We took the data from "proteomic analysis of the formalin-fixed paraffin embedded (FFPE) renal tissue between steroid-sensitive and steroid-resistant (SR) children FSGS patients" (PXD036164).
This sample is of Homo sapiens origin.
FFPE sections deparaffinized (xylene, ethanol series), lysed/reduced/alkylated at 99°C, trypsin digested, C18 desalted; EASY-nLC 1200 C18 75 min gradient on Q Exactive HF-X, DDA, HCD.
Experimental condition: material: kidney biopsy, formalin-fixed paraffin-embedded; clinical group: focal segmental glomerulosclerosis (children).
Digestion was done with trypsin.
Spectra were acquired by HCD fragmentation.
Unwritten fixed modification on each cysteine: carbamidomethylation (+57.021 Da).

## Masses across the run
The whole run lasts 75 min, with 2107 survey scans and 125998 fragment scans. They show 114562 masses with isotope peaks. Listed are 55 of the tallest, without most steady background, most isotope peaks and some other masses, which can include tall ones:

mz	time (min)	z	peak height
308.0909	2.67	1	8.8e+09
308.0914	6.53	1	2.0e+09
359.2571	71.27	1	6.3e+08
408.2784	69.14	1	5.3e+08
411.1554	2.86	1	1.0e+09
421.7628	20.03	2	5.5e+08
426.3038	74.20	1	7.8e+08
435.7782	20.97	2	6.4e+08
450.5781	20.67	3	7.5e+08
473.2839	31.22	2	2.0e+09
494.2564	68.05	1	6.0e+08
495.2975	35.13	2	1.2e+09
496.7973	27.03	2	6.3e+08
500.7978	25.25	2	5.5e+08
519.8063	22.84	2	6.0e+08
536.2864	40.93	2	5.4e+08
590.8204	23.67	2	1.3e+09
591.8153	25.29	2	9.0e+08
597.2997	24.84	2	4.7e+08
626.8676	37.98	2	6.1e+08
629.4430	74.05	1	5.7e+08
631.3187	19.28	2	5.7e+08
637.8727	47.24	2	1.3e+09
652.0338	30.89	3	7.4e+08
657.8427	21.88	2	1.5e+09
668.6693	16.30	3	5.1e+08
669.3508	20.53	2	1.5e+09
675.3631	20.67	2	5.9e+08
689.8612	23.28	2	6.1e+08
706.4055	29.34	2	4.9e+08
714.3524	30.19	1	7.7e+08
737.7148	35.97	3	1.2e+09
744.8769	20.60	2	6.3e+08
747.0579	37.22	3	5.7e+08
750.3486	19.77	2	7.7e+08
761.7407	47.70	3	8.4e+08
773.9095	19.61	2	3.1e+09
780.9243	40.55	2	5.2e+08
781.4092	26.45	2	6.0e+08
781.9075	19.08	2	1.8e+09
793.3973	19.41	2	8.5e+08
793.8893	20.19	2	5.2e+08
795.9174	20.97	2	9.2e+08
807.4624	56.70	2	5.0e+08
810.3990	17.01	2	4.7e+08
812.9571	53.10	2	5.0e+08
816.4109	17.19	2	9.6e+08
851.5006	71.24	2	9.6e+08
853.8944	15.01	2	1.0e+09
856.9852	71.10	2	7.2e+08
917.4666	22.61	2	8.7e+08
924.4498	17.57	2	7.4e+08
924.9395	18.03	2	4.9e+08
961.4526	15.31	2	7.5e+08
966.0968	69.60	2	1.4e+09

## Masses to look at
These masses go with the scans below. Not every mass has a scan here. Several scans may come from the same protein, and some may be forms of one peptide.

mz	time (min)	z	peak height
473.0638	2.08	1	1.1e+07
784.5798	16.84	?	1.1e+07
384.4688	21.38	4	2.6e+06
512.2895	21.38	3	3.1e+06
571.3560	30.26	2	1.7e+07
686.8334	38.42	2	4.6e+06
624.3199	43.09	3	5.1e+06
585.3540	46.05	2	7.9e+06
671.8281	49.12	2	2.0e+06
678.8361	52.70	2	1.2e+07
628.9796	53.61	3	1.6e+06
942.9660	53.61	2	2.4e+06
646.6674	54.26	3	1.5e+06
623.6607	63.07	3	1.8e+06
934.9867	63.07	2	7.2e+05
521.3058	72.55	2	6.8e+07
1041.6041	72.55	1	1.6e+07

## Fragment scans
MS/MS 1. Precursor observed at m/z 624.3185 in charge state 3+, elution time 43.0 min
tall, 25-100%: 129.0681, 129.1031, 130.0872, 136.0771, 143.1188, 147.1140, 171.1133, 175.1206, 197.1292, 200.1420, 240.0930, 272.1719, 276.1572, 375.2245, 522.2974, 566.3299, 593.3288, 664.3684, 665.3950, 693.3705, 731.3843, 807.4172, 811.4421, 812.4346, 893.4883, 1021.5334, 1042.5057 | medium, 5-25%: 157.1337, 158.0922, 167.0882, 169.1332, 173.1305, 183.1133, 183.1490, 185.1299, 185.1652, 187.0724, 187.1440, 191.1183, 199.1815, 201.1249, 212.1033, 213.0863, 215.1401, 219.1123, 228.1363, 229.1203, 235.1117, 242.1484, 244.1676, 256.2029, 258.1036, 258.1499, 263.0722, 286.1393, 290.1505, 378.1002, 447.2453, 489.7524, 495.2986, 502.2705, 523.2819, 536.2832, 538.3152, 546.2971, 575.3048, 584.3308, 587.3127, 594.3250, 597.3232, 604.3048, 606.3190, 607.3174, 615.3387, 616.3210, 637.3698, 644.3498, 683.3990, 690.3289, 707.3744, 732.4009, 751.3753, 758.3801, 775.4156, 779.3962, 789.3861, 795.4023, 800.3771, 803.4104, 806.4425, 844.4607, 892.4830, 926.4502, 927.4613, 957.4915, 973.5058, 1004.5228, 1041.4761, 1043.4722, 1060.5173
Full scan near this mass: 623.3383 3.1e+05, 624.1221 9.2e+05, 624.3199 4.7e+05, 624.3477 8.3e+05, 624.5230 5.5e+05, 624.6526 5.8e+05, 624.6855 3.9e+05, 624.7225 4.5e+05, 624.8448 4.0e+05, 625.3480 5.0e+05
Matched peaks: 147.1140 is y1 | 276.1572 is y2 | 375.2245 is y3 | 522.2974 is y4 | 593.3288 is y5 | 664.3684 is y6 | 811.4421 is y7 | 926.4502 is y8 | 1041.4761 is y9 | 807.4172 is y14(2+) | 258.1036 is b2 | 584.3308 is b5 | 683.3990 is b6 | 1060.5173 is b9 | 129.1031 is y1-H2O | 130.0872 is y1-NH3 | 258.1499 is y2-H2O | 775.4156 is y14-CH4SO(2+) | 495.2986 is b4-H2O | 566.3299 is b5-H2O | 665.3950 is b6-H2O | 812.4346 is b7-H2O | 927.4613 is b8-H2O | 1042.5057 is b9-H2O | 1043.4722 is b9-NH3 | 789.3861 is b14-H2O(2+) | 290.1505 is FAA internal | 378.1002 is M(+15.99)DD internal
Candidate peptides:
#1 EQLK(+14.02)AVM(+15.99)DDFAAFVEK (confidence 85%)

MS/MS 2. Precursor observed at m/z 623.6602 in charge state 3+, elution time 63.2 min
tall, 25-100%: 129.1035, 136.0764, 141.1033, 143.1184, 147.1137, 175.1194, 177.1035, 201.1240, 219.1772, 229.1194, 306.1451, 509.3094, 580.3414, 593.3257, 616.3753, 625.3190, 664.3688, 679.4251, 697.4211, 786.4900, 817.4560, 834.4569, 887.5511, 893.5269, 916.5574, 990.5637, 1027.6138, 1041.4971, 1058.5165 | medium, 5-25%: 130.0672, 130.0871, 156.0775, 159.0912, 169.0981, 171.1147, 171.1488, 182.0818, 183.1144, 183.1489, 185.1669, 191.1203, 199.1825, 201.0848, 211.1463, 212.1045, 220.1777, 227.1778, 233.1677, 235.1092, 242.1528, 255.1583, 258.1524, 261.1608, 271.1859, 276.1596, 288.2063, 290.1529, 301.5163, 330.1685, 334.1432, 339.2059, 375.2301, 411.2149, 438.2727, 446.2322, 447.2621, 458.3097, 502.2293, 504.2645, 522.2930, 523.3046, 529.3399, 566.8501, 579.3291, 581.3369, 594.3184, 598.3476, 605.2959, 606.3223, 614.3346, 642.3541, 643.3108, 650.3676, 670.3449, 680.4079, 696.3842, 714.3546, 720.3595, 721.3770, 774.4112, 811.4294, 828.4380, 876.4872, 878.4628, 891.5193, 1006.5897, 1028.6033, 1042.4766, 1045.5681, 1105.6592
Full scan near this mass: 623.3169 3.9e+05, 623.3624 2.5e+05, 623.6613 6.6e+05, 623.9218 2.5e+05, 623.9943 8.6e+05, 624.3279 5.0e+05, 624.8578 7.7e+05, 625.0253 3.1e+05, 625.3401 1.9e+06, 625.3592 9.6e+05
Relative to scan 1, the neutral mass is about 1.97 Da lighter. Shared peaks include that scan's y1, y2, y3, y4, y5, y6, y7 and y9.
Matched peaks: 147.1137 is y1 | 276.1596 is y2 | 375.2301 is y3 | 522.2930 is y4 | 593.3257 is y5 | 664.3688 is y6 | 811.4294 is y7 | 1041.4971 is y9 | 598.3476 is b5 | 697.4211 is b6 | 1058.5165 is b9 | 129.1035 is y1-H2O | 130.0871 is y1-NH3 | 130.0672 is y2-NH3(2+) | 509.3094 is b4-H2O | 255.1583 is b4-H2O(2+) | 580.3414 is b5-H2O | 581.3369 is b5-NH3 | 679.4251 is b6-H2O | 680.4079 is b6-NH3 | 290.1529 is FAA internal
Candidate peptides:
#1 E(+14.02)QLK(+14.02)AVMDDFAAFVEK (confidence 85%)

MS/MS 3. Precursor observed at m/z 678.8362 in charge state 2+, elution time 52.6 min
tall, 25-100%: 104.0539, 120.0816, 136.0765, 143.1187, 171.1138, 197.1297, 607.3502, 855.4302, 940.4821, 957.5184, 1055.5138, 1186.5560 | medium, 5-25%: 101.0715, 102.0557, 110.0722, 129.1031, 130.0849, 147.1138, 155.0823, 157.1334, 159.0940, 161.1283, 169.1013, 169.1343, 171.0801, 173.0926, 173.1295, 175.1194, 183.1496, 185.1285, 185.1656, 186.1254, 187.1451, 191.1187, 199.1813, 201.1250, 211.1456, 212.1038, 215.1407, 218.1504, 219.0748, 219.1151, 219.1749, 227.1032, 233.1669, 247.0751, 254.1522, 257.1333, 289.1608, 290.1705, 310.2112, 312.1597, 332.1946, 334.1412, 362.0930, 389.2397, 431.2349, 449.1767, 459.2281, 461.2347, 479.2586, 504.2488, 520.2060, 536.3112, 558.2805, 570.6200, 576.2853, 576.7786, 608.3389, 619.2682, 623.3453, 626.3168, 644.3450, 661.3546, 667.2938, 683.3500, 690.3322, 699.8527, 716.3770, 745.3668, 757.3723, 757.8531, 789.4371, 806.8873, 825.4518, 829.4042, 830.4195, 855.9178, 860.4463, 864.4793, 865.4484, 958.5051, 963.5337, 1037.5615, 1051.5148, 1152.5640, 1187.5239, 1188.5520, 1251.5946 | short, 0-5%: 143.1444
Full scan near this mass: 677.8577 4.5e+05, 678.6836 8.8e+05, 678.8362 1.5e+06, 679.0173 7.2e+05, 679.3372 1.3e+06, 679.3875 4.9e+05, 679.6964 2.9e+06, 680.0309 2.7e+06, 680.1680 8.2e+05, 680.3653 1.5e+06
Matched peaks: 147.1138 is y1 | 290.1705 is y2 | 389.2397 is y3 | 536.3112 is y4 | 607.3502 is y5 | 825.4518 is y7 | 940.4821 is y8 | 1055.5138 is y9 | 1186.5560 is y10 | 171.1138 is b2 | 129.1031 is y1-H2O | 130.0849 is y1-NH3 | 661.3546 is y6-NH3 | 143.1187 is a2 | 334.1412 is DFA internal | 104.0539 is immonium M | 120.0816 is immonium F
Candidate peptides:
#1 AVMDDFAAFVE(+14.02)K (confidence 85%)

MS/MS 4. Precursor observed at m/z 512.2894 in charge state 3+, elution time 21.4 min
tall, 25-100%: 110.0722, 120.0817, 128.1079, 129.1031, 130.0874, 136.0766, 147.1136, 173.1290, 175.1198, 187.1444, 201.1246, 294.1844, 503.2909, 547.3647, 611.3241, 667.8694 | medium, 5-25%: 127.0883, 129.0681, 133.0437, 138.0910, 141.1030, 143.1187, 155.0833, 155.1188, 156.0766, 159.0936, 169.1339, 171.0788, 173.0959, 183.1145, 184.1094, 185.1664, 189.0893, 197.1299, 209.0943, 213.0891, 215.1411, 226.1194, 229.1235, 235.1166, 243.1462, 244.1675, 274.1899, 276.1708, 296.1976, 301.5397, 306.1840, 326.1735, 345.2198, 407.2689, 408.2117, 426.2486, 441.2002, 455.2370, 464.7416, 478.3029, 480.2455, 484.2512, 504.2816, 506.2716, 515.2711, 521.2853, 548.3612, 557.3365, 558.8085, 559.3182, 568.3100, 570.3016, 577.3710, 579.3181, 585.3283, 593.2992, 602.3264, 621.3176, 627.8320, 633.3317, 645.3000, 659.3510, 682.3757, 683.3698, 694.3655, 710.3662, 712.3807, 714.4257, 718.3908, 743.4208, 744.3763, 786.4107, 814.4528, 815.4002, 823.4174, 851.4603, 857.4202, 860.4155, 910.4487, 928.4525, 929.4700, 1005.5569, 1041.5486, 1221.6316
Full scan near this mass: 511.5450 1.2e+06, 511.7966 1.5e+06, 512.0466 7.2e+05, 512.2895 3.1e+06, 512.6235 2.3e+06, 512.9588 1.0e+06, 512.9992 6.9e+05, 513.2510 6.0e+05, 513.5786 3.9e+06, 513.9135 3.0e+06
Matched peaks: 147.1136 is y1 | 294.1844 is y2 | 407.2689 is y3 | 478.3029 is y4 | 577.3710 is y5 | 714.4257 is y6 | 426.2486 is y7(2+) | 1005.5569 is y9 | 503.2909 is y9(2+) | 1221.6316 is y11 | 611.3241 is y11(2+) | 667.8694 is y12(2+) | 718.3908 is y13(2+) | 201.1246 is b2 | 129.1031 is y1-H2O | 130.0874 is y1-NH3 | 276.1708 is y2-H2O | 558.8085 is y10-H2O(2+) | 602.3264 is y11-H2O(2+) | 659.3510 is y12-NH3(2+) | 183.1145 is b2-H2O | 296.1976 is b3-H2O | 173.1290 is a2 | 506.2716 is p-H2O(3+) | 110.0722 is immonium H | 120.0817 is immonium F
Candidate peptides:
#1 VTLSEGPHHVALFK (confidence 99%)

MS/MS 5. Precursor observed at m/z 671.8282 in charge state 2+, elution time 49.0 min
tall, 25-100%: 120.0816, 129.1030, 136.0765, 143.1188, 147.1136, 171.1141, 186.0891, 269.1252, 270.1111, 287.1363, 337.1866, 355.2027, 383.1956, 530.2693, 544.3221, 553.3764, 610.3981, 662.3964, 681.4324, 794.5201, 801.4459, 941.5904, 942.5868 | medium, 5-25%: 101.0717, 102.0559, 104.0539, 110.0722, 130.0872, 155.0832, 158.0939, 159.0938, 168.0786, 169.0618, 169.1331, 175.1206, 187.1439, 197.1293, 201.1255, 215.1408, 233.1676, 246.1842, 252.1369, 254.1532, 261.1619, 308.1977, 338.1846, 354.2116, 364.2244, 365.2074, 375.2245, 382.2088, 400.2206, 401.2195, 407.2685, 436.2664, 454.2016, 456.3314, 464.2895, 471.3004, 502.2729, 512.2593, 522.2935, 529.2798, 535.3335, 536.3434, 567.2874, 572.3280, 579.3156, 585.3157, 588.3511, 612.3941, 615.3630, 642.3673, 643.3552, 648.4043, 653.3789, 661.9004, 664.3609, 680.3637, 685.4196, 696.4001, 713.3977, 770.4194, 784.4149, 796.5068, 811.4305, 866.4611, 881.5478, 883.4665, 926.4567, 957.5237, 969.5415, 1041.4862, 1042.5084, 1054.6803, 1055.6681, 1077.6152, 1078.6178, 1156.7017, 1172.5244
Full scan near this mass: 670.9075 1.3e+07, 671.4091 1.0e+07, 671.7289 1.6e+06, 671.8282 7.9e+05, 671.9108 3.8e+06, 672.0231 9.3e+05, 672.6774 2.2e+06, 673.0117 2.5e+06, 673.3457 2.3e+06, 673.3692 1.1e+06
Compared with scan 3, the neutral mass is about 14.02 Da lighter. Recurring here: scan 3's b2 and y1. Shifted by that mass: scan 3's y3 to 375.2245, y4 to 522.2935, y7 to 811.4305, y8 to 926.4567, y9 to 1041.4862.
Matched peaks: 147.1136 is y1 | 375.2245 is y3 | 522.2935 is y4 | 664.3609 is y6 | 811.4305 is y7 | 926.4567 is y8 | 1041.4862 is y9 | 1172.5244 is y10 | 171.1141 is b2 | 129.1030 is y1-H2O | 130.0872 is y1-NH3 | 143.1188 is a2 | 102.0559 is immonium E | 104.0539 is immonium M | 120.0816 is immonium F
Candidate peptides:
#1 AVMDDFAAFVEK (confidence 90%)

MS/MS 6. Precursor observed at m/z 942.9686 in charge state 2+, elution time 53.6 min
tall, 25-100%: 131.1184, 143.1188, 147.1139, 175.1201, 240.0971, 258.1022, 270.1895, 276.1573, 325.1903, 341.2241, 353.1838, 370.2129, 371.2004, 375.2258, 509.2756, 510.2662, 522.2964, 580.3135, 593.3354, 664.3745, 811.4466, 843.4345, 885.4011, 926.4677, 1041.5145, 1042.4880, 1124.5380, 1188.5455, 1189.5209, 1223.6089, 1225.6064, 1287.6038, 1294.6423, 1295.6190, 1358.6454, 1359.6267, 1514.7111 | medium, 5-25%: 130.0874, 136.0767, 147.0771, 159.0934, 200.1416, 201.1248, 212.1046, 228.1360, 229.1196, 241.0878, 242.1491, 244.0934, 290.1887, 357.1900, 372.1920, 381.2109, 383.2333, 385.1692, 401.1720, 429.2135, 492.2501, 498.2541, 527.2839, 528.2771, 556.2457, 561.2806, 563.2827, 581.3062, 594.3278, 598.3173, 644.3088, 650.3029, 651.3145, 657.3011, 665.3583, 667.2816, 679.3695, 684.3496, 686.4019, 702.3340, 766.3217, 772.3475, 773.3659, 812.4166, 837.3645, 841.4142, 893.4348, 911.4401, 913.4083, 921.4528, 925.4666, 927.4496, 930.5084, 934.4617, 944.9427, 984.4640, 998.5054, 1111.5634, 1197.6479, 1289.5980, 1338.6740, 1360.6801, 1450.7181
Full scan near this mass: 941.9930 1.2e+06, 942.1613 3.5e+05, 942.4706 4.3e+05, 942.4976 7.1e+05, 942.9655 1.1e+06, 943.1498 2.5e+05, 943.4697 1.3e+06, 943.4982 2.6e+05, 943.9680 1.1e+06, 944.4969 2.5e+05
Against scan 1, this peptide measures about 13.99 Da heavier. The peaks in common include that scan's y1, y2, y3, y4, y5, y6, y7 and y8. Moved by the same mass: that scan's b5 to 598.3173.
Matched peaks: 147.1139 is y1 | 276.1573 is y2 | 375.2258 is y3 | 522.2964 is y4 | 593.3354 is y5 | 664.3745 is y6 | 811.4466 is y7 | 926.4677 is y8 | 1041.5145 is y9 | 1188.5455 is y10 | 1287.6038 is y11 | 644.3088 is y11(2+) | 1358.6454 is y12 | 1514.7111 is y13 | 371.2004 is b3 | 527.2839 is b4 | 598.3173 is b5 | 130.0874 is y1-NH3 | 1124.5380 is y10-CH4SO | 1223.6089 is y11-CH4SO | 1294.6423 is y12-CH4SO | 240.0971 is b2-H2O | 241.0878 is b2-NH3 | 353.1838 is b3-H2O | 509.2756 is b4-H2O | 510.2662 is b4-NH3 | 580.3135 is b5-H2O | 581.3062 is b5-NH3 | 679.3695 is b6-H2O | 934.4617 is p-NH3(2+) | 341.2241 is LK(+27.99)A internal
Candidate peptides:
#1 EQLK(+27.99)AVM(+15.99)DDFAAFVEK (confidence 90%)

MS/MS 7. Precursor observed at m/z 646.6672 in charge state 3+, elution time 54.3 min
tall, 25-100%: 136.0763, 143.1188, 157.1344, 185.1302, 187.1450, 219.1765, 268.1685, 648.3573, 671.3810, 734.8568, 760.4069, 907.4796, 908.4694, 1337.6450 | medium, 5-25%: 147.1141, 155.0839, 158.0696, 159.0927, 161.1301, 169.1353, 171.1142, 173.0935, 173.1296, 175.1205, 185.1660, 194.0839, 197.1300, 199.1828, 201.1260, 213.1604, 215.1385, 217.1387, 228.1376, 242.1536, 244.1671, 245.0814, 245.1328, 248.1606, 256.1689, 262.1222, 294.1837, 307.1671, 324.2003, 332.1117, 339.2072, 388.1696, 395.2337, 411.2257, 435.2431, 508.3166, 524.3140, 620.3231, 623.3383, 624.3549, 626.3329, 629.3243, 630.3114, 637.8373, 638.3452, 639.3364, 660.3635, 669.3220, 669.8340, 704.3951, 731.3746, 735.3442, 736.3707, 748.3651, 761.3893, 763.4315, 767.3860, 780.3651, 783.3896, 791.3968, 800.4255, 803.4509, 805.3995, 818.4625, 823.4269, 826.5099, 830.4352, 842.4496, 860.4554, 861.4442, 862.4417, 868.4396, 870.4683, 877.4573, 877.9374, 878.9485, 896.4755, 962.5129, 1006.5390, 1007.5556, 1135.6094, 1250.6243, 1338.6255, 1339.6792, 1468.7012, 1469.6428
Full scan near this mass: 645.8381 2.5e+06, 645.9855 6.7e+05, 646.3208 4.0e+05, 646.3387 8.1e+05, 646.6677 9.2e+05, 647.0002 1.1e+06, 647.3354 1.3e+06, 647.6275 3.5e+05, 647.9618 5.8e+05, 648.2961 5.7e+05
Matched peaks: none made
Candidate peptides: unidentified

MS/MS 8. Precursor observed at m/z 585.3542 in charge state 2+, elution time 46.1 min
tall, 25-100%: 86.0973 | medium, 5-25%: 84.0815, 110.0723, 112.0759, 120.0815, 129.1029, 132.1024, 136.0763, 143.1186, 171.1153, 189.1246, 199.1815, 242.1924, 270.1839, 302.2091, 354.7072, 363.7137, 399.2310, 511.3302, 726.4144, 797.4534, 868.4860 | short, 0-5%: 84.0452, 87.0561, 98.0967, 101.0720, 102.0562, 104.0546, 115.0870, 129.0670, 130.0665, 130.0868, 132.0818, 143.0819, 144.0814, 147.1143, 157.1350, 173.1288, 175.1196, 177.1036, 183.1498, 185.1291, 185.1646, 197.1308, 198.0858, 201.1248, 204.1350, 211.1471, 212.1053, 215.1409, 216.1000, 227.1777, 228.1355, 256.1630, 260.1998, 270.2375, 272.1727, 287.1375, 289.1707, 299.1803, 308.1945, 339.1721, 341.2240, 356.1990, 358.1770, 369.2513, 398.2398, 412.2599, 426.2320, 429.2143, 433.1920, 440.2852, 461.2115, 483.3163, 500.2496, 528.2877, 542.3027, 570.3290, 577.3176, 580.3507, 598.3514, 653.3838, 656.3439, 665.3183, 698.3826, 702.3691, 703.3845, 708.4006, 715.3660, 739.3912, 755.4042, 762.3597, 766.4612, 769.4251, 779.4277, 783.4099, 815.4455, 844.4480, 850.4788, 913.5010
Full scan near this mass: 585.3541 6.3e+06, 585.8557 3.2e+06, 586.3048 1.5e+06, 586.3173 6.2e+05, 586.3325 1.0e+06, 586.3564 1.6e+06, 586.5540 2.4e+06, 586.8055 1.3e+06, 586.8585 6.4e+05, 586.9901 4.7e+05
Matched peaks: 132.1024 is y1 | 189.1246 is y2 | 302.2091 is y3 | 270.1839 is b2 | 369.2513 is b3 | 440.2852 is b4 | 511.3302 is b5 | 598.3514 is b6 | 726.4144 is b7 | 363.7137 is b7(2+) | 797.4534 is b8 | 399.2310 is b8(2+) | 868.4860 is b9 | 171.1153 is y2-H2O | 580.3507 is b6-H2O | 708.4006 is b7-H2O | 354.7072 is b7-H2O(2+) | 779.4277 is b8-H2O | 850.4788 is b9-H2O | 426.2320 is b9-NH3(2+) | 129.1029 is a1 | 115.0870 is AA-CO internal | 143.0819 is AA internal | 157.1350 is AL-CO internal | 185.1291 is AL internal | 216.1000 is SQ internal | 287.1375 is ASQ internal | 84.0452 is immonium Q-NH3 | 86.0973 is immonium L/I | 101.0720 is immonium Q
Candidate peptides:
#1 K(+27.99)LVAASQAALGL (confidence 50%)
#2 (+27.99)-KLVAASQAALGL (confidence 20%)
These differ only in where the modification sits.

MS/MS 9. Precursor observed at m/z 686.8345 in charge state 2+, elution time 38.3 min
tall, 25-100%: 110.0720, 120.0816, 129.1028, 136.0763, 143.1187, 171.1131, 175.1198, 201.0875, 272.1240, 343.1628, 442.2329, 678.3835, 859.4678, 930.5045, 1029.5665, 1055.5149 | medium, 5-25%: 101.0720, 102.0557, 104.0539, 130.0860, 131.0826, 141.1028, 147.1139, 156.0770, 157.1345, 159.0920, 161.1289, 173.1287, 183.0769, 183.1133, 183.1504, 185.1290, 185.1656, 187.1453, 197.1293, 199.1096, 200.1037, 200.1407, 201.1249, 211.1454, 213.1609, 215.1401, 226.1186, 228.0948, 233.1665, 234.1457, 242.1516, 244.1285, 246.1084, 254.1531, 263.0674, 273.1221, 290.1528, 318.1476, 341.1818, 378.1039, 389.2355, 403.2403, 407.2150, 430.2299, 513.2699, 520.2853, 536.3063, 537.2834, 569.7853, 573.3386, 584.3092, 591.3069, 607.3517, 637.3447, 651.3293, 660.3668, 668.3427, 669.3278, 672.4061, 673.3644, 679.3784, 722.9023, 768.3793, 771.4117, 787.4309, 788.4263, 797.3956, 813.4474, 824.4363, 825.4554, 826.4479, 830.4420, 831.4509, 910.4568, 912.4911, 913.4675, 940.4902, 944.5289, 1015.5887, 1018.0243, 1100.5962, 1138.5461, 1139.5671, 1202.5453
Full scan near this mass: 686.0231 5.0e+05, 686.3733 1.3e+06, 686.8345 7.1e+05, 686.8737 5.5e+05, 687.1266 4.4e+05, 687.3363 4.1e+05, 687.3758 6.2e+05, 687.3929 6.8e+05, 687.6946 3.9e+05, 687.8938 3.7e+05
Relative to scan 3, this peptide measures about 16.00 Da heavier. Recurring here: that scan's b2, y1, y3, y4, y5, y7, y8 and y9. Shifted by that mass: that scan's y10 to 1202.5453.
Matched peaks: 147.1139 is y1 | 389.2355 is y3 | 536.3063 is y4 | 607.3517 is y5 | 678.3835 is y6 | 825.4554 is y7 | 940.4902 is y8 | 1055.5149 is y9 | 1202.5453 is y10 | 171.1131 is b2 | 318.1476 is b3 | 129.1028 is y1-H2O | 130.0860 is y1-NH3 | 660.3668 is y6-H2O | 1138.5461 is y10-CH4SO | 254.1531 is b3-CH4SO | 143.1187 is a2 | 290.1528 is a3 | 104.0539 is immonium M | 120.0816 is immonium F
Candidate peptides:
#1 AVM(+15.99)DDFAAFVE(+14.02)K (confidence 85%)

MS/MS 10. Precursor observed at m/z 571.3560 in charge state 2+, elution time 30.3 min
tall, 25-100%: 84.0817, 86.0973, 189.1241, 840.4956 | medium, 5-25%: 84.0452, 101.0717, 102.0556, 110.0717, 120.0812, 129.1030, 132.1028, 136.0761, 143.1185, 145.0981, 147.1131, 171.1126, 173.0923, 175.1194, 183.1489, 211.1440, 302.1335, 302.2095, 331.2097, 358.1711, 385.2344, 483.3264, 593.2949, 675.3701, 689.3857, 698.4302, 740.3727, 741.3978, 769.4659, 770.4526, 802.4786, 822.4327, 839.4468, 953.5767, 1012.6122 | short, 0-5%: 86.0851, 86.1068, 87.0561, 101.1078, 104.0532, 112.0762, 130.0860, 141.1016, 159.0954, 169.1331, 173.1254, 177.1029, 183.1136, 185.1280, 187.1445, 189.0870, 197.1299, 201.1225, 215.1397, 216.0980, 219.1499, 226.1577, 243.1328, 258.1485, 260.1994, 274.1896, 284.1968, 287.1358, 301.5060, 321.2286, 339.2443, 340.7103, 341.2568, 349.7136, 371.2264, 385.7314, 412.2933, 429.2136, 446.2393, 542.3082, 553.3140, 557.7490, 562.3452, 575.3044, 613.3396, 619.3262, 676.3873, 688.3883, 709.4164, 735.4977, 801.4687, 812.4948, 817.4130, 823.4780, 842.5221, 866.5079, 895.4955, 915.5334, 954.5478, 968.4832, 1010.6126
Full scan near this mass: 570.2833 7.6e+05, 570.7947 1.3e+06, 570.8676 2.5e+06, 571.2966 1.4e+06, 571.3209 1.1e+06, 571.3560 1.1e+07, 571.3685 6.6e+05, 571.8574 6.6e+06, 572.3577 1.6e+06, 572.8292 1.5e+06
Matched peaks: 132.1028 is y1 | 189.1241 is y2 | 302.2095 is y3 | 341.2568 is b3 | 412.2933 is b4 | 483.3264 is b5 | 698.4302 is b7 | 349.7136 is b7(2+) | 769.4659 is b8 | 385.2344 is b8(2+) | 840.4956 is b9 | 953.5767 is b10 | 1010.6126 is b11 | 171.1126 is y2-H2O | 284.1968 is y3-H2O | 340.7103 is b7-H2O(2+) | 823.4780 is b9-NH3 | 101.1078 is a1 | 562.3452 is p-H2O(2+) | 287.1358 is ASQ internal | 84.0452 is immonium Q-NH3 | 84.0817 is immonium K-NH3 | 86.0973 is immonium L/I | 101.0717 is immonium Q
Candidate peptides:
#1 KLVAASQAALGL (confidence 99%)

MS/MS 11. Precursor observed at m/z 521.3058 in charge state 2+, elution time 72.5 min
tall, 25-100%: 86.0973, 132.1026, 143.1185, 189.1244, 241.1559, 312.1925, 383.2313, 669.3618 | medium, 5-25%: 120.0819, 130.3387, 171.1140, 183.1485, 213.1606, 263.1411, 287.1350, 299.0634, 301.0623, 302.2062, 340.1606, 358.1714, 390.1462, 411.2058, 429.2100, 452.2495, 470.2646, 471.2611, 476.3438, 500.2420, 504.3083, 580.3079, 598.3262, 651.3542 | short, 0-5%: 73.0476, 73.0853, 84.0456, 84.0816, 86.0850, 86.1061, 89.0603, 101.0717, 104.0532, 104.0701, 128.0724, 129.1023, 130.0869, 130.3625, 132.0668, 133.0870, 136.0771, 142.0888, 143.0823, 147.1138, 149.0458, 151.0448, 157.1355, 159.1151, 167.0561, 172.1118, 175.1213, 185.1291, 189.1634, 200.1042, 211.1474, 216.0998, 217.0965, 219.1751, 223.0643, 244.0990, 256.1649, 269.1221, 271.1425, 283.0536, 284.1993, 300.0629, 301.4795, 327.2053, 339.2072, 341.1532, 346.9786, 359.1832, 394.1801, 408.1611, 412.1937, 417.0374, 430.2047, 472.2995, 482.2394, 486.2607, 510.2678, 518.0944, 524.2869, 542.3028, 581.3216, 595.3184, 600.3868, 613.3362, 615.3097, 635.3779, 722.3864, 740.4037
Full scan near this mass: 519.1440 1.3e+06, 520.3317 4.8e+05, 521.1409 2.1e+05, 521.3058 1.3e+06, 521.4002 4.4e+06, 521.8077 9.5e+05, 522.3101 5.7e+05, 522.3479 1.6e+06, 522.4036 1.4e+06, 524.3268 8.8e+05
Relative to scan 10, the neutral mass is about 100.10 Da lighter. The peaks in common include that scan's y1, y2 and y3. Moved by the same mass: scan 10's b3 to 241.1559 (b2 here), b4 to 312.1925 (b3 here), b5 to 383.2313 (b4 here), b7 to 598.3262 (b6 here), b8 to 669.3618 (b7 here).
Matched peaks: 132.1026 is y1 | 189.1244 is y2 | 302.2062 is y3 | 142.0888 is b1 | 241.1559 is b2 | 312.1925 is b3 | 383.2313 is b4 | 470.2646 is b5 | 598.3262 is b6 | 669.3618 is b7 | 740.4037 is b8 | 171.1140 is y2-H2O | 452.2495 is b5-H2O | 580.3079 is b6-H2O | 651.3542 is b7-H2O | 722.3864 is b8-H2O | 213.1606 is a2 | 284.1993 is a3 | 143.0823 is AA internal | 157.1355 is AL-CO internal | 185.1291 is AL internal | 200.1042 is QA internal | 216.0998 is SQ internal | 256.1649 is AAL internal | 271.1425 is QAA internal | 287.1350 is ASQ internal | 358.1714 is AASQ internal | 84.0456 is immonium Q-NH3 | 86.0973 is immonium L/I | 101.0717 is immonium Q
Candidate peptides:
#1 (+27.99)-LVAASQAALGL (confidence 90%)

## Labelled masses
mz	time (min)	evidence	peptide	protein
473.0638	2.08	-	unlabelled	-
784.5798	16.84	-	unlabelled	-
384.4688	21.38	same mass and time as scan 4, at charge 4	VTLSEGPHHVALFK	OPA1
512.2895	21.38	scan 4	VTLSEGPHHVALFK	OPA1
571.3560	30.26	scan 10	KLVAASQAALGL	ALB
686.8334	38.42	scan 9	AVM(+15.99)DDFAAFVE(+14.02)K	ALB
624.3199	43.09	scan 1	EQLK(+14.02)AVM(+15.99)DDFAAFVEK	ALB
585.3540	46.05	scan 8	K(+27.99)LVAASQAALGL (uncertain)	ALB, if the peptide is right
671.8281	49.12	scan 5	AVMDDFAAFVEK	ALB
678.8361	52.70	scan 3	AVMDDFAAFVE(+14.02)K	ALB
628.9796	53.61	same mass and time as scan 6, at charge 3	EQLK(+27.99)AVM(+15.99)DDFAAFVEK	ALB
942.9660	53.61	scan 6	EQLK(+27.99)AVM(+15.99)DDFAAFVEK	ALB
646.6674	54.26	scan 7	unlabelled	-
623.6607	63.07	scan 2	E(+14.02)QLK(+14.02)AVMDDFAAFVEK	ALB
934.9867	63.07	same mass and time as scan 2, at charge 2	E(+14.02)QLK(+14.02)AVMDDFAAFVEK	ALB
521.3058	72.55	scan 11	(+27.99)-LVAASQAALGL	ALB
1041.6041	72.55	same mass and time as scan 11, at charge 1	(+27.99)-LVAASQAALGL	ALB

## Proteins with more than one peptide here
- Scans 1, 2, 3, 5, 6, 9, 10 and 11: 4 peptides of Albumin (ALB, P02768). These scans cover residues 566-581 and 598-609 of its 609 residues. Scan 8 may belong here too.